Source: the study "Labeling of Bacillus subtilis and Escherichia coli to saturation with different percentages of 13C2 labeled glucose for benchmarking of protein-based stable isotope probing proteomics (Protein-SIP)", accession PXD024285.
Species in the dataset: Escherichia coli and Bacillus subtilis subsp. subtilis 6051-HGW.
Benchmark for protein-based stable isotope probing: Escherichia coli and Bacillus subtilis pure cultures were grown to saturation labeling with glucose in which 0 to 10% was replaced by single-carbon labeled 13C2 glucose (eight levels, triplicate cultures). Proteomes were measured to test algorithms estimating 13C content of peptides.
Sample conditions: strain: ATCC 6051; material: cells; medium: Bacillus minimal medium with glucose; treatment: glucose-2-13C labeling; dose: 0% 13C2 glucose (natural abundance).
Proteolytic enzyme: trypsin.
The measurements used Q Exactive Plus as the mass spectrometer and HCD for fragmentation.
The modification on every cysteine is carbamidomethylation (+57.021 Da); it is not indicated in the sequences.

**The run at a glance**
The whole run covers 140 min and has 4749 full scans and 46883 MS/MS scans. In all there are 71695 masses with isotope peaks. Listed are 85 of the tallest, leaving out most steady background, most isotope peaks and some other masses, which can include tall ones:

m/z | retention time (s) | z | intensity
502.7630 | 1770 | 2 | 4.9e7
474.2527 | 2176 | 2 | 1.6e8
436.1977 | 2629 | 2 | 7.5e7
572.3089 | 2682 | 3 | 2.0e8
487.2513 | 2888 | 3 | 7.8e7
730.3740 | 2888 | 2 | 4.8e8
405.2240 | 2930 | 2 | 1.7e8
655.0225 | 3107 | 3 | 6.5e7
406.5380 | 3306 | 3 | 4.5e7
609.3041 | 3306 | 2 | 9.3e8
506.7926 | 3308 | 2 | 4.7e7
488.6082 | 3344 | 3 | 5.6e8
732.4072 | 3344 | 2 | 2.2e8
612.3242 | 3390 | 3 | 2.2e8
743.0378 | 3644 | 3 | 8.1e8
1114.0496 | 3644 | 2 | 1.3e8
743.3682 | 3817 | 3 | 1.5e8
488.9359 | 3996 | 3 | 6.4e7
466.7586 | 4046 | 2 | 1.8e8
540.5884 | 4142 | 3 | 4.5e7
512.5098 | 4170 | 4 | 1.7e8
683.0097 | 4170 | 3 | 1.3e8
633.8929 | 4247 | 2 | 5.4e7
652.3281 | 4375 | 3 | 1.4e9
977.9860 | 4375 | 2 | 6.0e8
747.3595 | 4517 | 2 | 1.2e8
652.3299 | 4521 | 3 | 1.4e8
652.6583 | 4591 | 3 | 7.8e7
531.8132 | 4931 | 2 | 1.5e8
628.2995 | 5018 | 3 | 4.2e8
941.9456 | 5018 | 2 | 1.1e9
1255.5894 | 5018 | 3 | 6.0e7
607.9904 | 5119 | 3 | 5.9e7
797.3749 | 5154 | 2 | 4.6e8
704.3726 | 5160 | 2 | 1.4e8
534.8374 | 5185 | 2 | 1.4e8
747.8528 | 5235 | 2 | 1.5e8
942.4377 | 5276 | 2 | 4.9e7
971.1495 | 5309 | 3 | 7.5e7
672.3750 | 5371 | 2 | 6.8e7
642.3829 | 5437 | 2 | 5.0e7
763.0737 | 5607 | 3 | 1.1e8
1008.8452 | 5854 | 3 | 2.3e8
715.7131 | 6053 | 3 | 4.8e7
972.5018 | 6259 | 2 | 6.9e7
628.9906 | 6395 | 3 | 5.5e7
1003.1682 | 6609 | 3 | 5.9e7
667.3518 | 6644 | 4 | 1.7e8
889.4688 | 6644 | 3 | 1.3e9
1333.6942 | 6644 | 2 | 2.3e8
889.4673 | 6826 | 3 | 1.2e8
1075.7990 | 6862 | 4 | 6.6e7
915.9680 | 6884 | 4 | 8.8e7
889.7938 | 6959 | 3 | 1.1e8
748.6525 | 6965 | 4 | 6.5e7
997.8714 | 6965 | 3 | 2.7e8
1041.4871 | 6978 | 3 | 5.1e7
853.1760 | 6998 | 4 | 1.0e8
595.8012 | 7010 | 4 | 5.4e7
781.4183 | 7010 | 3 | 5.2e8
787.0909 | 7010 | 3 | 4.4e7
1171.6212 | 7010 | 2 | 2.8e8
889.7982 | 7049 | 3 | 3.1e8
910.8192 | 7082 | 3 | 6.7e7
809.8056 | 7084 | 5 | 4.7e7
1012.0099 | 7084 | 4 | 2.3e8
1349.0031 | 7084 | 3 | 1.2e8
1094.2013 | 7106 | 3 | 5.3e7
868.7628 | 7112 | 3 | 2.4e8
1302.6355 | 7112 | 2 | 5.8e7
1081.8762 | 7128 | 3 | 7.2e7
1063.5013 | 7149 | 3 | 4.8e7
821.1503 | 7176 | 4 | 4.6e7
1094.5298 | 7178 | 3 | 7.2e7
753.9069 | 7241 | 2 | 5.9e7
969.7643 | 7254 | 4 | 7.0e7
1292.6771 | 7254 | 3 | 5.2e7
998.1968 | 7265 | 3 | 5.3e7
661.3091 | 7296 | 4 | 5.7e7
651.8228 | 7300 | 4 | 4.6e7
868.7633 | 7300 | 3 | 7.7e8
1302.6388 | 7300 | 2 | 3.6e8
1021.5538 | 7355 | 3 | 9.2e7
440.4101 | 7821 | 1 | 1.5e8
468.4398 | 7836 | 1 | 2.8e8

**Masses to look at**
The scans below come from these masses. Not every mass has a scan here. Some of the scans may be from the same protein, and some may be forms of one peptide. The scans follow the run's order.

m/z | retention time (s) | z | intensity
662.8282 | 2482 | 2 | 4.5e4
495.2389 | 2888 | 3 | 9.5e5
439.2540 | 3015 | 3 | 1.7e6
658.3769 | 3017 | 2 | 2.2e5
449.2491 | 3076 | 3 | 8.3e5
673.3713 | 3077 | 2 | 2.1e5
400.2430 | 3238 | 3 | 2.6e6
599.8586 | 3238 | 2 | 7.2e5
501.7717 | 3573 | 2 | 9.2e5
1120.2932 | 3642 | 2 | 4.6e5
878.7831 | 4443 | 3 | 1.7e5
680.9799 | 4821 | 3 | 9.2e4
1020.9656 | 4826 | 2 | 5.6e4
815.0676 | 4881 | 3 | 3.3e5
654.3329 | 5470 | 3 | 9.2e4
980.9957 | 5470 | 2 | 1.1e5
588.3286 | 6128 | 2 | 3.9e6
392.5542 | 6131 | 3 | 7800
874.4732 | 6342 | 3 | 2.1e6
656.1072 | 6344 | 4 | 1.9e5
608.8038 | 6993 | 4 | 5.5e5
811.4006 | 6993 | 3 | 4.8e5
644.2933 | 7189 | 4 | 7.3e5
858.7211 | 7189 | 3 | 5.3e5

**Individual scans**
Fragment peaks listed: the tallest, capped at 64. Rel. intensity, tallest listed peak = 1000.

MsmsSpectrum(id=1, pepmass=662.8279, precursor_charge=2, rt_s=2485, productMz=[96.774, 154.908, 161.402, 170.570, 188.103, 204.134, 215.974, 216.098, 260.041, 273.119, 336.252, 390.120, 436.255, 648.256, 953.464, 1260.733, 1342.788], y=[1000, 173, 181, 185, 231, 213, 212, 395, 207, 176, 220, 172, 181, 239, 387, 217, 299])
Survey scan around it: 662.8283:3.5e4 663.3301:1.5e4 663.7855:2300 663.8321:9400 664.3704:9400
ID: NTGVSGSYQQVGK (probable)
Protein: Beta-N-acetylglucosaminidase (lytD, P39848)
Peak identities: a2 at 188.10 | y2 at 204.13 | b2 at 216.10 | b3 at 273.12 | y9 at 953.46

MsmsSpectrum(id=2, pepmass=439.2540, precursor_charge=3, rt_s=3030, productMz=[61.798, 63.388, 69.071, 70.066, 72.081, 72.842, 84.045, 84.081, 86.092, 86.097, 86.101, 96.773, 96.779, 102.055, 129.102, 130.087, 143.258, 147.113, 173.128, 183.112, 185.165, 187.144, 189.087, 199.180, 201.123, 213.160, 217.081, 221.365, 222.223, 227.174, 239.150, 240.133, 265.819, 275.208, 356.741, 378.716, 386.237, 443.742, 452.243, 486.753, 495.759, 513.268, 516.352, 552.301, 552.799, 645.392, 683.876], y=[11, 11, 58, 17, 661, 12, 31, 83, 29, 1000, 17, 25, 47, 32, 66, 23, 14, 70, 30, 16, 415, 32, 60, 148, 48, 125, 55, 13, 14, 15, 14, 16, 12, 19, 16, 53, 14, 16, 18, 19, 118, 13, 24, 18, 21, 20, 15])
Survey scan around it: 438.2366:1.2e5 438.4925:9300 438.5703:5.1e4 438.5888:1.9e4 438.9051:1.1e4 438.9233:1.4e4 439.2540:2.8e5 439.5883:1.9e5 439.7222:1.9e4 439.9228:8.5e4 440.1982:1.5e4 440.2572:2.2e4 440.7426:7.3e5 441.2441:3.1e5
ID: VLISEEEIQKK (secure)
Protein: Hypoxanthine-guanine phosphoribosyltransferase (hprT, P37472)
Peak identities: immonium V at 72.08 | immonium E-H2O at 84.05 | immonium K-NH3 at 84.08 | immonium L/I at 86.10 | immonium E at 102.06 | y1-H2O at 129.10 | y1-NH3 at 130.09 | y1 at 147.11 | int(IS-CO) at 173.13 | int(IS-H2O) at 183.11 | a2 at 185.17 | int(SE-CO) at 189.09 | int(LI-CO) at 199.18 | int(IS) at 201.12 | b2 at 213.16 | int(SE) at 217.08 | int(LI) at 227.17 | y2 at 275.21 | y6-H2O²⁺ at 378.72 | y3-NH3 at 386.24 | y7²⁺ at 452.24 | y8-H2O²⁺ at 486.75 | y8²⁺ at 495.76 | y4 at 516.35 | y9²⁺ at 552.30 | y9²⁺ M+1 at 552.80 | y5 at 645.39

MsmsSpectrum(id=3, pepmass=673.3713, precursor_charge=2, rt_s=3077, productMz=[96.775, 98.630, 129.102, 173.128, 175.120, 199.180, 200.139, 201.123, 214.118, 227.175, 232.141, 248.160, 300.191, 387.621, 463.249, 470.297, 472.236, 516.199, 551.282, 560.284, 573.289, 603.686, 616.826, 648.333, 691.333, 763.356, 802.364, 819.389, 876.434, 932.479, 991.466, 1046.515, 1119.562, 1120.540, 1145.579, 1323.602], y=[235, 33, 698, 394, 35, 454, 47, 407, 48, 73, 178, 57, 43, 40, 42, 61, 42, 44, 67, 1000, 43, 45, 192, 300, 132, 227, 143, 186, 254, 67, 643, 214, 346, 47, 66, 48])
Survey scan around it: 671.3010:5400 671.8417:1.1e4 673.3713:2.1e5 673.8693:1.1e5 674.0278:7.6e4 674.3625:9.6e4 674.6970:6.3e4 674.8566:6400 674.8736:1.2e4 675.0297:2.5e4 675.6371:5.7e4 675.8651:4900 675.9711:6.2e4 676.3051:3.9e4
ID: IIKDLDTSVEGR (secure)
Protein: Hypoxanthine-guanine phosphoribosyltransferase (hprT, P37472)
Peak identities: y1 at 175.12 | a2 at 199.18 | b2 at 227.18 | y2 at 232.14 | b4 at 470.30 | int(KDLD) at 472.24 | y10-H2O²⁺ at 551.28 | y10²⁺ at 560.28 | y11²⁺ at 616.83 | y6 at 648.33 | y7 at 763.36 | y8 at 876.43 | y9 at 991.47 | y10 at 1119.56
Further peaks fit a co-eluting peptide: SLVNLQNNSQTK, charge 2, m/z 673.36; its peaks: b2 at 201.12 | y2 at 248.16 | b3 at 300.19 | y4 at 463.25 | y6 at 691.33 | y7 at 819.39 | y8 at 932.48 | y9 at 1046.52

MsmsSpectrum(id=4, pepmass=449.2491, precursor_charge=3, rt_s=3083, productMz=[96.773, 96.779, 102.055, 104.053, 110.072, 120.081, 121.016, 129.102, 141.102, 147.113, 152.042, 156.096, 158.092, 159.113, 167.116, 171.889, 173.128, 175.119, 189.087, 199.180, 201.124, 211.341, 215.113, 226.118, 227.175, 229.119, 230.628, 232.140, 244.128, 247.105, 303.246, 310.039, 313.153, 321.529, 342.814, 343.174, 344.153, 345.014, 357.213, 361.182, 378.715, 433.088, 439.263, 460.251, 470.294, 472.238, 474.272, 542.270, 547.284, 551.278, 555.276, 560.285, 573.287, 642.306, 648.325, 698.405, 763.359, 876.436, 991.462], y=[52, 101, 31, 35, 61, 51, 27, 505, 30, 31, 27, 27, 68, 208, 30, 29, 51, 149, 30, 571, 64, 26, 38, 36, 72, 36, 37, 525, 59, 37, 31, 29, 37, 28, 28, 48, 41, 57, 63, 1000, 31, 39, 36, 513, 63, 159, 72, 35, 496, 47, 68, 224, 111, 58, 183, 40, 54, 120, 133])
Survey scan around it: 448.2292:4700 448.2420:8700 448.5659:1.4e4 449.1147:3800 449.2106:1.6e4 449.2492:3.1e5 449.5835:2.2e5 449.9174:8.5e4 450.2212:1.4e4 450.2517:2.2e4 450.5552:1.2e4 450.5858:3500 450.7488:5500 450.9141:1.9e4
Same neutral mass as scan 3, in a different charge state and at about the same time. The peaks in common include scan 3's b4, y1, y2, y6, y7, y8, y9 and y10²⁺.
ID: IIKDLDTSVEGR (secure)
Protein: Hypoxanthine-guanine phosphoribosyltransferase (hprT, P37472)
Peak identities: immonium E at 102.06 | y1-NH3 at 158.09 | y1 at 175.12 | int(TS) at 189.09 | a2 at 199.18 | int(DL-CO) at 201.12 | y2-NH3 at 215.11 | b2 at 227.18 | int(DL) at 229.12 | y4²⁺ at 230.63 | y2 at 232.14 | int(KD) at 244.13 | y3-H2O at 343.17 | y3-NH3 at 344.15 | int(IKD) at 357.21 | y3 at 361.18 | y4 at 460.25 | b4 at 470.29 | int(KDLD) at 472.24 | y5 at 547.28 | y10-H2O²⁺ at 551.28 | y10²⁺ at 560.29 | y6 at 648.33 | b6 at 698.41 | y7 at 763.36 | y8 at 876.44 | y9 at 991.46

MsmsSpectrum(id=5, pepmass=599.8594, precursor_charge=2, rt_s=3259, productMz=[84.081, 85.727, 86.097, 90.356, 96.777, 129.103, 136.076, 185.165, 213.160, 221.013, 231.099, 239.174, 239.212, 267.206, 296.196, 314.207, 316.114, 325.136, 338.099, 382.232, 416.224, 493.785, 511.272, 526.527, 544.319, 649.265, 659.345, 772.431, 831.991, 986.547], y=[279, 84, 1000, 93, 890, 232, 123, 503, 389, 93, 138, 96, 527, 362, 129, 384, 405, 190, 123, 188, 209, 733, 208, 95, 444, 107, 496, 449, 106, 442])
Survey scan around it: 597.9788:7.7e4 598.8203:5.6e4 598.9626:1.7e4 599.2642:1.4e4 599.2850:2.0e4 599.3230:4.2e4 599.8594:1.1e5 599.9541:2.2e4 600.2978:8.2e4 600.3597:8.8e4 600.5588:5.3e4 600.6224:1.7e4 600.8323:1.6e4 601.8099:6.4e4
ID: IVTLLDKPSGR (secure)
Protein: Hypoxanthine-guanine phosphoribosyltransferase (hprT, P37472)
Peak identities: immonium K-NH3 at 84.08 | immonium L/I at 86.10 | a2 at 185.17 | b2 at 213.16 | b3-H2O at 296.20 | b3 at 314.21 | y4 at 416.22 | y9²⁺ at 493.79 | y5 at 544.32 | y6 at 659.35 | y7 at 772.43

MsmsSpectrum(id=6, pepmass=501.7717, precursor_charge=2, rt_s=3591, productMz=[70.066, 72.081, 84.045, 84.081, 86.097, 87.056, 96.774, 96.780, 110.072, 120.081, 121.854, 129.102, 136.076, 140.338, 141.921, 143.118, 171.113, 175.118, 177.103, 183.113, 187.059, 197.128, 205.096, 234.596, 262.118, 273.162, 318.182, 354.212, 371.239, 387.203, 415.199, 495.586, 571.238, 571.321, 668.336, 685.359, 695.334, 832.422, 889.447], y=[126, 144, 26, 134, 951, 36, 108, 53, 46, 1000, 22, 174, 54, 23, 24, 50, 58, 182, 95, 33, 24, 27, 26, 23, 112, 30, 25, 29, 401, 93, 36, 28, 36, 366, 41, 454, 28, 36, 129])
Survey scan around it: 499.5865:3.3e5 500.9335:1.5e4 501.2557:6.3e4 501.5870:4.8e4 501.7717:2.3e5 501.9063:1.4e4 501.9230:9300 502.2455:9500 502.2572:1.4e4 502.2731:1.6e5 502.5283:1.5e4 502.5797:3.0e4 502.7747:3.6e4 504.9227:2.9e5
ID: LGFNAEPVR (secure)
Protein: Manganese-dependent inorganic pyrophosphatase (ppaC, P37487)
Peak identities: immonium P at 70.07 | immonium V at 72.08 | immonium E-H2O at 84.05 | immonium L/I at 86.10 | immonium N at 87.06 | immonium F at 120.08 | a2 at 143.12 | b2 at 171.11 | y1 at 175.12 | int(GF-CO) at 177.10 | int(PV) at 197.13 | int(GF) at 205.10 | int(FN) at 262.12 | b3 at 318.18 | y3-NH3 at 354.21 | y3 at 371.24 | b4-NH3 at 415.20 | y5 at 571.32 | y6-NH3 at 668.34 | y6 at 685.36 | y7 at 832.42 | y8 at 889.45

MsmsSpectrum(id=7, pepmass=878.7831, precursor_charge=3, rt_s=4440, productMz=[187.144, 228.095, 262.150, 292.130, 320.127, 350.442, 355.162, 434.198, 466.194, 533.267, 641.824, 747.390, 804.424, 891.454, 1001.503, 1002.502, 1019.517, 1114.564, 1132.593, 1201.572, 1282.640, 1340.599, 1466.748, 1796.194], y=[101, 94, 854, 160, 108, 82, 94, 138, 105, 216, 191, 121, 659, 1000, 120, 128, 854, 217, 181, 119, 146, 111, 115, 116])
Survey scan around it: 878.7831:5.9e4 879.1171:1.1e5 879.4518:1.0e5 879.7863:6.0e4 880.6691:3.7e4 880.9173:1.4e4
ID: SSYQPITHTVSVTTIQSGTIVGDSR (probable)
Protein: Beta-N-acetylglucosaminidase (lytD, P39848)
Peak identities: y2 at 262.15 | int(YQ) at 292.13 | b3-H2O at 320.13 | y4 at 434.20 | b4 at 466.19 | y5 at 533.27 | b12-H2O²⁺ at 641.82 | y7 at 747.39 | y8 at 804.42 | y9 at 891.45 | y10-H2O at 1001.50 | y10-NH3 at 1002.50 | y10 at 1019.52 | b10 at 1114.56 | y11 at 1132.59 | b11 at 1201.57 | b12-H2O at 1282.64

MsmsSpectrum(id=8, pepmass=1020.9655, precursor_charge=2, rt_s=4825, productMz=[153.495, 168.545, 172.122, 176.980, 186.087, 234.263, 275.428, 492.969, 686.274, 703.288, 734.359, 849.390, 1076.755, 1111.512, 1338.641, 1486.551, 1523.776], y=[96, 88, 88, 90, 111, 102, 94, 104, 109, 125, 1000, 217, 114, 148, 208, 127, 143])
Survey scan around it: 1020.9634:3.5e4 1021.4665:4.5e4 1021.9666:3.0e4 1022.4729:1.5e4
ID: NASSDEVVQYVDPNNFSR (probable)
Protein: Beta-N-acetylglucosaminidase (lytD, P39848)
Peak identities: b2 at 186.09 | b7 at 703.29 | y6 at 734.36 | y7 at 849.39 | y9 at 1111.51 | y11 at 1338.64

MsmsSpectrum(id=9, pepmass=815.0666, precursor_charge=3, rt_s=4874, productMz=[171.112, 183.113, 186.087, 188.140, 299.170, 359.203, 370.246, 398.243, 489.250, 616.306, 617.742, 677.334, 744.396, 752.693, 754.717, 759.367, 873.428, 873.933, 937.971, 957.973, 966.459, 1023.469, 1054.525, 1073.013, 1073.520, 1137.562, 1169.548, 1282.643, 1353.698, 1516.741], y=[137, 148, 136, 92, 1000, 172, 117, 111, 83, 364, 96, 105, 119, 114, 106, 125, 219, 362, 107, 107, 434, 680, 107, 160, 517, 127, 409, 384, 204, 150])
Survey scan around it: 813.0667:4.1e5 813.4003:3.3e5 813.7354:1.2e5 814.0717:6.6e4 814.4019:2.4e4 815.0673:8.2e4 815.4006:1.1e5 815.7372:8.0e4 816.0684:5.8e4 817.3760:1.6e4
ID: LGQVNGETQYALDYFKQESPR (secure)
Protein: Manganese-dependent inorganic pyrophosphatase (ppaC, P37487)
Peak identities: b2 at 171.11 | int(GQ) at 186.09 | b3 at 299.17 | y3 at 359.20 | a4 at 370.25 | b4 at 398.24 | y5 at 616.31 | y11²⁺ at 677.33 | y6 at 744.40 | y14²⁺ at 873.43 | y14²⁺ M+1 at 873.93 | y16²⁺ at 966.46 | y17²⁺ at 1023.47 | y8 at 1054.53 | y18²⁺ at 1073.01 | y9 at 1169.55 | y10 at 1282.64 | y11 at 1353.70 | y12 at 1516.74

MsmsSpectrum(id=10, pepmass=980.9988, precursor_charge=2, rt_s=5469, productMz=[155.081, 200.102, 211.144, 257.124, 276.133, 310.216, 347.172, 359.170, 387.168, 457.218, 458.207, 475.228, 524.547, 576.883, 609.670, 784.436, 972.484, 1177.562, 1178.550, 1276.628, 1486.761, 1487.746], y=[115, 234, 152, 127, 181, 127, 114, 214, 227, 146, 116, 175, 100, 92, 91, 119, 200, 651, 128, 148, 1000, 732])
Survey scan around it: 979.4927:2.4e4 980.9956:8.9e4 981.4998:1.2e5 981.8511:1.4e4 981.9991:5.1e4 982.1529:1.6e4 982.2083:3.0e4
ID: QAGFAPLVSTEGEDLDAIK (probable)
Protein: Transcriptional dual regulator GltC (gltC, P20668)
Peak identities: b2 at 200.10 | int(PL) at 211.14 | b3 at 257.12 | int(AGF) at 276.13 | int(AGFA) at 347.17 | b4-NH3 at 387.17 | b5-H2O at 457.22 | b5-NH3 at 458.21 | b5 at 475.23 | b8 at 784.44 | prec-NH3²⁺ at 972.48 | y11 at 1177.56 | y12 at 1276.63 | y14 at 1486.76

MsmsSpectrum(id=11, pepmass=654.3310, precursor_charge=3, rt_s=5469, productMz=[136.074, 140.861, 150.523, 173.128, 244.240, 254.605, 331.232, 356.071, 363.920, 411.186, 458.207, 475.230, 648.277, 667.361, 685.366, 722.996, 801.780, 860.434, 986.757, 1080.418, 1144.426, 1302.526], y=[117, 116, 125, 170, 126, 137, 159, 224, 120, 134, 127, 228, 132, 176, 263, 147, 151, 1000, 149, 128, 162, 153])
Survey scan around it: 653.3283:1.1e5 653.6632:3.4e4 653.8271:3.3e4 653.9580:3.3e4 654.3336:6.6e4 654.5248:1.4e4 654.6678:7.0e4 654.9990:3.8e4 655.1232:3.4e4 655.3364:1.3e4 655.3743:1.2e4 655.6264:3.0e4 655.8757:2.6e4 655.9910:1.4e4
ID: QAGFAPLVSTEGEDLDAIK (uncertain)
Protein: Transcriptional dual regulator GltC (gltC, P20668), if the peptide is right
Peak identities: y3 at 331.23 | b5-NH3 at 458.21 | b5 at 475.23 | b7-H2O at 667.36 | b7 at 685.37 | y8 at 860.43

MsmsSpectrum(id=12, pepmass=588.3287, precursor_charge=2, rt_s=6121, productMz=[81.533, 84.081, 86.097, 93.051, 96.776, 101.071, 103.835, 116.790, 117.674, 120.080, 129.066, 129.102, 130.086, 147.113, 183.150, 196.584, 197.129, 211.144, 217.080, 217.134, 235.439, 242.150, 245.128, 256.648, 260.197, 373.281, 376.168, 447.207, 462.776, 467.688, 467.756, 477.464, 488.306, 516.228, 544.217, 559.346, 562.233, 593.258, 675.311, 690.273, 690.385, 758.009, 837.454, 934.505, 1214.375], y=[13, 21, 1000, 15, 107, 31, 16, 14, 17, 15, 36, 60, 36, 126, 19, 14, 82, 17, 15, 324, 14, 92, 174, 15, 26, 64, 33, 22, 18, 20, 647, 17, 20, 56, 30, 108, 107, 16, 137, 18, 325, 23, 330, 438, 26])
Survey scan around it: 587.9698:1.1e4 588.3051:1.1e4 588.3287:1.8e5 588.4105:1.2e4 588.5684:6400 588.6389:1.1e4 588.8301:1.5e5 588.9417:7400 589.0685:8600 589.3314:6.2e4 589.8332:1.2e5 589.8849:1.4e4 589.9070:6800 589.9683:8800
ID: GALPFMADLIK (secure)
Protein: Hypoxanthine-guanine phosphoribosyltransferase (hprT, P37472)
Peak identities: immonium K-NH3 at 84.08 | immonium L/I at 86.10 | a2 at 101.07 | immonium F at 120.08 | b2 at 129.07 | y1-H2O at 129.10 | y1-NH3 at 130.09 | y1 at 147.11 | int(LP-CO) at 183.15 | int(LP) at 211.14 | int(PF-CO) at 217.13 | b3 at 242.15 | int(PF) at 245.13 | y2 at 260.20 | y3 at 373.28 | int(PFM) at 376.17 | int(PFMA) at 447.21 | y8²⁺ at 467.76 | y4 at 488.31 | y5 at 559.35 | int(PFMAD) at 562.23 | y6 at 690.39 | y7 at 837.45 | y8 at 934.51

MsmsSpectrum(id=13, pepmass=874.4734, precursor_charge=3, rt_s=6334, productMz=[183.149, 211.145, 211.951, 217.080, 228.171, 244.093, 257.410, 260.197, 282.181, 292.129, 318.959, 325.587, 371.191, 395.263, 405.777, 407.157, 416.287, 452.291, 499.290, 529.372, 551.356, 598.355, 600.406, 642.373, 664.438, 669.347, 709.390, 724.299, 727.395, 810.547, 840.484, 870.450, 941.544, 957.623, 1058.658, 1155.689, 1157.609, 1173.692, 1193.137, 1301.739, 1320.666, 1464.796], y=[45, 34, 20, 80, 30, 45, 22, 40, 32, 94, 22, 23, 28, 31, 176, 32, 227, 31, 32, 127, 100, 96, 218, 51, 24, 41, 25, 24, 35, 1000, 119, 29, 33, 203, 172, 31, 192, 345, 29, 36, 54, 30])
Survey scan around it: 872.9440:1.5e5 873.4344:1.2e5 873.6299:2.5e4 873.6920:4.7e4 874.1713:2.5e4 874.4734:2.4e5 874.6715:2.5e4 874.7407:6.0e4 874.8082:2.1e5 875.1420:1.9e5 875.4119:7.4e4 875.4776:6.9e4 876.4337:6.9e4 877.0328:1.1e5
ID: VKELGAELTSEYQDTFPLAIGVLK (secure)
Protein: Hypoxanthine-guanine phosphoribosyltransferase (hprT, P37472)
Peak identities: b2-NH3 at 211.15 | int(SE) at 217.08 | b2 at 228.17 | int(QD) at 244.09 | y2 at 260.20 | int(PLA) at 282.18 | int(YQ) at 292.13 | int(ELGA) at 371.19 | int(PLAI) at 395.26 | y8²⁺ at 405.78 | int(YQD) at 407.16 | y4 at 416.29 | b4-H2O at 452.29 | y5 at 529.37 | int(PLAIGV) at 551.36 | b6 at 598.36 | y6 at 600.41 | y12-H2O²⁺ at 642.37 | b7-H2O at 709.39 | b7 at 727.40 | y8 at 810.55 | b8 at 840.48 | b9 at 941.54 | y9 at 957.62 | y10 at 1058.66 | y11-H2O at 1155.69 | b11 at 1157.61 | y11 at 1173.69 | y12 at 1301.74 | b12 at 1320.67 | y13 at 1464.80

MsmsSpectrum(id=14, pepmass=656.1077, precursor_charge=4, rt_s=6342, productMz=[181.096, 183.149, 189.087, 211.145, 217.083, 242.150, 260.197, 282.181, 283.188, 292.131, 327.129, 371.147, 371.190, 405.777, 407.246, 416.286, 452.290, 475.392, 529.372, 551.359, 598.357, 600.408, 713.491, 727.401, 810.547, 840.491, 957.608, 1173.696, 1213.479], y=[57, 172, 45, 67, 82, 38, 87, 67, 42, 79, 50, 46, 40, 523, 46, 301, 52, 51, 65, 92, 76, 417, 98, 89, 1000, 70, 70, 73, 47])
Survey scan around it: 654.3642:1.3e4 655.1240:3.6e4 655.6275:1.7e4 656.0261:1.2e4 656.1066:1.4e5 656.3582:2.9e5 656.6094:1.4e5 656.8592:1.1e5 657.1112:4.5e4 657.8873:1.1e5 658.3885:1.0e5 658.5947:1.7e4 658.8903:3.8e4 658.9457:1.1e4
Same neutral mass as scan 13, at another charge and at about the same time. The peaks in common include scan 13's y2, y4, y5, y6, y8, y8²⁺, y9 and y11.
ID: VKELGAELTSEYQDTFPLAIGVLK (probable)
Protein: Hypoxanthine-guanine phosphoribosyltransferase (hprT, P37472)
Peak identities: int(TS) at 189.09 | b2-NH3 at 211.15 | int(SE) at 217.08 | int(LGA) at 242.15 | y2 at 260.20 | int(PLA) at 282.18 | int(YQ) at 292.13 | int(ELGA) at 371.19 | y8²⁺ at 405.78 | y4 at 416.29 | b4-H2O at 452.29 | y5 at 529.37 | int(PLAIGV) at 551.36 | b6 at 598.36 | y6 at 600.41 | y7 at 713.49 | b7 at 727.40 | y8 at 810.55 | b8 at 840.49 | y9 at 957.61 | y11 at 1173.70

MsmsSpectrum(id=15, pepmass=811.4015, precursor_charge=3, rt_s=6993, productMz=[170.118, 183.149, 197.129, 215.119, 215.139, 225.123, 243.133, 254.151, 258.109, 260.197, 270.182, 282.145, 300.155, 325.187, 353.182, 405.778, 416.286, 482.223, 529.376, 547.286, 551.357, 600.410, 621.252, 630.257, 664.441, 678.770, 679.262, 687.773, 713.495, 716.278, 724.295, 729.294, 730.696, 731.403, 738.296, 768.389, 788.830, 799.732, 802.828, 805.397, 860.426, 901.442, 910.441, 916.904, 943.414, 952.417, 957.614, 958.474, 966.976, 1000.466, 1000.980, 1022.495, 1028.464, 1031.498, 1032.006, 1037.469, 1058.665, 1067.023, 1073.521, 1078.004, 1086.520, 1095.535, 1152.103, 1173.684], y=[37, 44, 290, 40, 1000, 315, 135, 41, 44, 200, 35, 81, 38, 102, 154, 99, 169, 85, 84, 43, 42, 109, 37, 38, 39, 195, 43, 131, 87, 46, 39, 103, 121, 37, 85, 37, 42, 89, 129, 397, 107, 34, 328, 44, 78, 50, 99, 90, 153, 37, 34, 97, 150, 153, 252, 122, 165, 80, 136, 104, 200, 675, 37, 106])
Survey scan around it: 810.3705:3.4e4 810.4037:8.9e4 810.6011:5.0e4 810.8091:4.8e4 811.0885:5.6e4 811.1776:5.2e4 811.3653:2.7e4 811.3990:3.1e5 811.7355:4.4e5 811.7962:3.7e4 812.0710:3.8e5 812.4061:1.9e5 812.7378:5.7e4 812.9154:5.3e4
Compared with scan 13, this peptide measures about 189.22 Da lighter. The peaks in common include scan 13's y2, y4, y5, y6, y8²⁺, y9, y10 and y11.
ID: ELGAELTSEYQDTFPLAIGVLK + a calcium ion in place of two protons (+37.947 Da) (site open) (probable)
Protein: Hypoxanthine-guanine phosphoribosyltransferase (hprT, P37472)
Peak identities: a2 at 215.14 | b2-H2O at 225.12 | b2 at 243.13 | int(GAE) at 258.11 | y2 at 260.20 | int(IGV) at 270.18 | b3-H2O at 282.15 | b3 at 300.16 | b4-H2O at 353.18 | y8²⁺ at 405.78 | y4 at 416.29 | b5-H2O at 482.22 | y5 at 529.38 | int(PLAIGV) at 551.36 | y6 at 600.41 | y7 at 713.50 | y20³⁺ at 730.70 | y21³⁺ at 768.39 | prec-H2O³⁺ at 805.40 | y16-H2O²⁺ at 901.44 | y16²⁺ at 910.44 | y9 at 957.61 | y17-NH3²⁺ at 958.47 | y17²⁺ at 966.98 | y18-H2O²⁺ at 1022.50 | y18²⁺ at 1031.50 | y18²⁺ M+1 at 1032.01 | y10 at 1058.67 | y19²⁺ at 1067.02 | y20-H2O²⁺ at 1086.52 | y20²⁺ at 1095.54 | y11 at 1173.68

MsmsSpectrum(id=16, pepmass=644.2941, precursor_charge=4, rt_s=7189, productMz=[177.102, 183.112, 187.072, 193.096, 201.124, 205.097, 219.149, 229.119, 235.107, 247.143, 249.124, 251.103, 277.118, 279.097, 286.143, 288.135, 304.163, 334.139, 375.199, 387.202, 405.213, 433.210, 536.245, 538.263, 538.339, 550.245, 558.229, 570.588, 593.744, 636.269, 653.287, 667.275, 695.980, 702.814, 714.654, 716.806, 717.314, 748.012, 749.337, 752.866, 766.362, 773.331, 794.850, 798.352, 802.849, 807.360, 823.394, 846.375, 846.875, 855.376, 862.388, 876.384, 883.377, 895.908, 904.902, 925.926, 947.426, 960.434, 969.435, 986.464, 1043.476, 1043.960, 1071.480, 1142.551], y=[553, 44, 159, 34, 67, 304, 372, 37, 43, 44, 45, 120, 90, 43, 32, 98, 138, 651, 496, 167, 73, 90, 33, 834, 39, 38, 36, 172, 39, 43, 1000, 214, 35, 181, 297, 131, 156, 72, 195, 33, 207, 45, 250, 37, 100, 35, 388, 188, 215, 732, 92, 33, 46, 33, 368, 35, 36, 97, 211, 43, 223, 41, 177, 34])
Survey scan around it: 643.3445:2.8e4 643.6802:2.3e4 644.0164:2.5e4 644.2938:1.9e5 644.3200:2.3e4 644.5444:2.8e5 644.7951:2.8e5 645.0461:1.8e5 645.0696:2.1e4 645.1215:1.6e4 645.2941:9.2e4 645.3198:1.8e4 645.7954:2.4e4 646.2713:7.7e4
ID: ADFVGFEVPDAFVVGYGLDYAER and a potassium ion in place of a proton (+37.956 Da), position not fixed by the fragments (probable)
Protein: Hypoxanthine-guanine phosphoribosyltransferase (hprT, P37472)
Peak identities: int(GF-CO) at 177.10 | b2 at 187.07 | int(EV-CO) at 201.12 | int(GF) at 205.10 | int(FV-CO) at 219.15 | int(EV) at 229.12 | int(YA) at 235.11 | int(FV) at 247.14 | int(FE-CO) at 249.12 | int(DY-CO) at 251.10 | int(FE) at 277.12 | int(DY) at 279.10 | y2 at 304.16 | b3 at 334.14 | y3 at 375.20 | a4 at 405.21 | b4 at 433.21 | y4 at 538.26 | y5-NH3 at 636.27 | y5 at 653.29 | y6-NH3 at 749.34 | y6 at 766.36 | y14-NH3²⁺ at 798.35 | y7 at 823.39 | y15-H2O²⁺ at 846.38 | y15-NH3²⁺ at 846.88 | y15²⁺ at 855.38 | y16-H2O²⁺ at 895.91 | y16²⁺ at 904.90 | y17-H2O²⁺ at 960.43 | y17²⁺ at 969.44 | y8 at 986.46 | y9 at 1043.48 | y19²⁺ at 1071.48 | y10 at 1142.55

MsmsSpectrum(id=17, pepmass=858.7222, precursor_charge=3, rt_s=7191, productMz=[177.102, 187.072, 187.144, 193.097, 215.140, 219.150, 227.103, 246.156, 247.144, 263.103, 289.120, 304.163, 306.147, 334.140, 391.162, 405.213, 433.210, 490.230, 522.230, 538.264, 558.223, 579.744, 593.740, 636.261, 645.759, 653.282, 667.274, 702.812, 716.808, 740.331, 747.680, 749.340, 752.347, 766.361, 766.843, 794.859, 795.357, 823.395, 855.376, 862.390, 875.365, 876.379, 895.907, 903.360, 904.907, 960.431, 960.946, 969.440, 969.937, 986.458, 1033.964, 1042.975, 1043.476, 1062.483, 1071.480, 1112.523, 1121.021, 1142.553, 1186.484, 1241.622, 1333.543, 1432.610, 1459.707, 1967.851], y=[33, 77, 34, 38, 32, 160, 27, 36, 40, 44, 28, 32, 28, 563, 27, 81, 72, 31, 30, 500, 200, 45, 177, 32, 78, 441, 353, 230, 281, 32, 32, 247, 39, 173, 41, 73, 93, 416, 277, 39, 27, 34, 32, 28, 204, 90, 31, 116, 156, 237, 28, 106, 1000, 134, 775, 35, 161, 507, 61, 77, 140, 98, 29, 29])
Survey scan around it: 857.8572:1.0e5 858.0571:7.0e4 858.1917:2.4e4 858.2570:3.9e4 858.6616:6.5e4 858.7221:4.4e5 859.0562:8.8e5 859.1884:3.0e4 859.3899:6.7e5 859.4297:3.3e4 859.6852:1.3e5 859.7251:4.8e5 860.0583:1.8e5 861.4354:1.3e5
The same neutral mass as scan 16, in a different charge state and at about the same time. A modification may sit on another residue here, which would move the fragments between the two sites. The peaks in common include that scan's y7, y8, y9, y10, y15²⁺, y16²⁺, y17²⁺ and y19²⁺.
ID: ADFVGFEVPDAFVVGYGLDYAER, carrying a calcium ion in place of two protons (+37.947 Da) at an undetermined site (probable)
Protein: Hypoxanthine-guanine phosphoribosyltransferase (hprT, P37472)
Peak identities: b2 at 187.07 | int(FV-CO) at 219.15 | int(FV) at 247.14 | int(DF) at 263.10 | y2 at 304.16 | a3 at 306.15 | b3 at 334.14 | a4 at 405.21 | b4 at 433.21 | b5 at 490.23 | y4 at 538.26 | y5-NH3 at 636.26 | y5 at 653.28 | int(PD[Cation:Ca]AFVV) at 667.27 | y20³⁺ at 747.68 | y6-NH3 at 749.34 | y6 at 766.36 | y7 at 823.40 | y15²⁺ at 855.38 | y16-H2O²⁺ at 895.91 | y16²⁺ at 904.91 | y17-H2O²⁺ at 960.43 | y17²⁺ at 969.44 | y17²⁺ M+1 at 969.94 | y8 at 986.46 | y18-H2O²⁺ at 1033.96 | y18²⁺ at 1042.98 | y9 at 1043.48 | y19-H2O²⁺ at 1062.48 | y19²⁺ at 1071.48 | y20²⁺ at 1121.02 | y10 at 1142.55 | b11 at 1186.48 | y11 at 1241.62 | b12 at 1333.54 | b13 at 1432.61 | y13 at 1459.71

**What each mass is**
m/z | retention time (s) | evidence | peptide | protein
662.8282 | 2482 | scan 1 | NTGVSGSYQQVGK | lytD
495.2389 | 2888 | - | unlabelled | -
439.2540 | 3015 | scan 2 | VLISEEEIQKK | hprT
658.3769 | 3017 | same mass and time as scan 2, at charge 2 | VLISEEEIQKK | hprT
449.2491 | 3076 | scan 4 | IIKDLDTSVEGR | hprT
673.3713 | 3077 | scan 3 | IIKDLDTSVEGR | hprT
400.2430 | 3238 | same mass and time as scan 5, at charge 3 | IVTLLDKPSGR | hprT
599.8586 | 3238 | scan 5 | IVTLLDKPSGR | hprT
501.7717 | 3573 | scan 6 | LGFNAEPVR | ppaC
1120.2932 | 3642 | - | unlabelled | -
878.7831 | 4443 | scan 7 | SSYQPITHTVSVTTIQSGTIVGDSR | lytD
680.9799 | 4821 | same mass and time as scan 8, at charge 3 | NASSDEVVQYVDPNNFSR | lytD
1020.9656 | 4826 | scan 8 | NASSDEVVQYVDPNNFSR | lytD
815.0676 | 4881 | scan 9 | LGQVNGETQYALDYFKQESPR | ppaC
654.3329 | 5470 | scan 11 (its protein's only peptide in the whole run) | QAGFAPLVSTEGEDLDAIK (uncertain) | gltC, if the peptide is right (rests on one peptide)
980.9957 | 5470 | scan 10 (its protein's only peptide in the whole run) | QAGFAPLVSTEGEDLDAIK | gltC (rests on one peptide)
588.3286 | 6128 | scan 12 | GALPFMADLIK | hprT
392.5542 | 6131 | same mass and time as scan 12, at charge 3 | GALPFMADLIK | hprT
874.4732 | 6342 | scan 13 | VKELGAELTSEYQDTFPLAIGVLK | hprT
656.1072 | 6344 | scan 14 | VKELGAELTSEYQDTFPLAIGVLK | hprT
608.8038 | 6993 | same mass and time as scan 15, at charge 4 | ELGAELTSEYQDTFPLAIGVLK + a calcium ion in place of two protons (+37.947 Da) (site open) | hprT
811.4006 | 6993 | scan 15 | ELGAELTSEYQDTFPLAIGVLK and a calcium ion in place of two protons (+37.947 Da), position not fixed by the fragments | hprT
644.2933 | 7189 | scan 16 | ADFVGFEVPDAFVVGYGLDYAER and a potassium ion in place of a proton (+37.956 Da), position not fixed by the fragments | hprT
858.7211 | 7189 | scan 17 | ADFVGFEVPDAFVVGYGLDYAER plus a calcium ion in place of two protons (+37.947 Da), site not determined | hprT

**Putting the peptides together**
- Scans 1, 7 and 8: 3 peptides of Beta-N-acetylglucosaminidase (lytD, P39848). These scans cover residues 184-208, 301-313 and 681-698 of its 880 residues.
- Scans 2, 3, 4, 5, 12, 13, 14, 15, 16 and 17: 7 peptides of Hypoxanthine-guanine phosphoribosyltransferase (hprT, P37472). These scans cover residues 9-54, 82-93, 125-135 and 141-163 of its 180 residues.
- Scans 6 and 9: 2 peptides of Manganese-dependent inorganic pyrophosphatase (ppaC, P37487). These scans cover residues 30-59 of its 309 residues.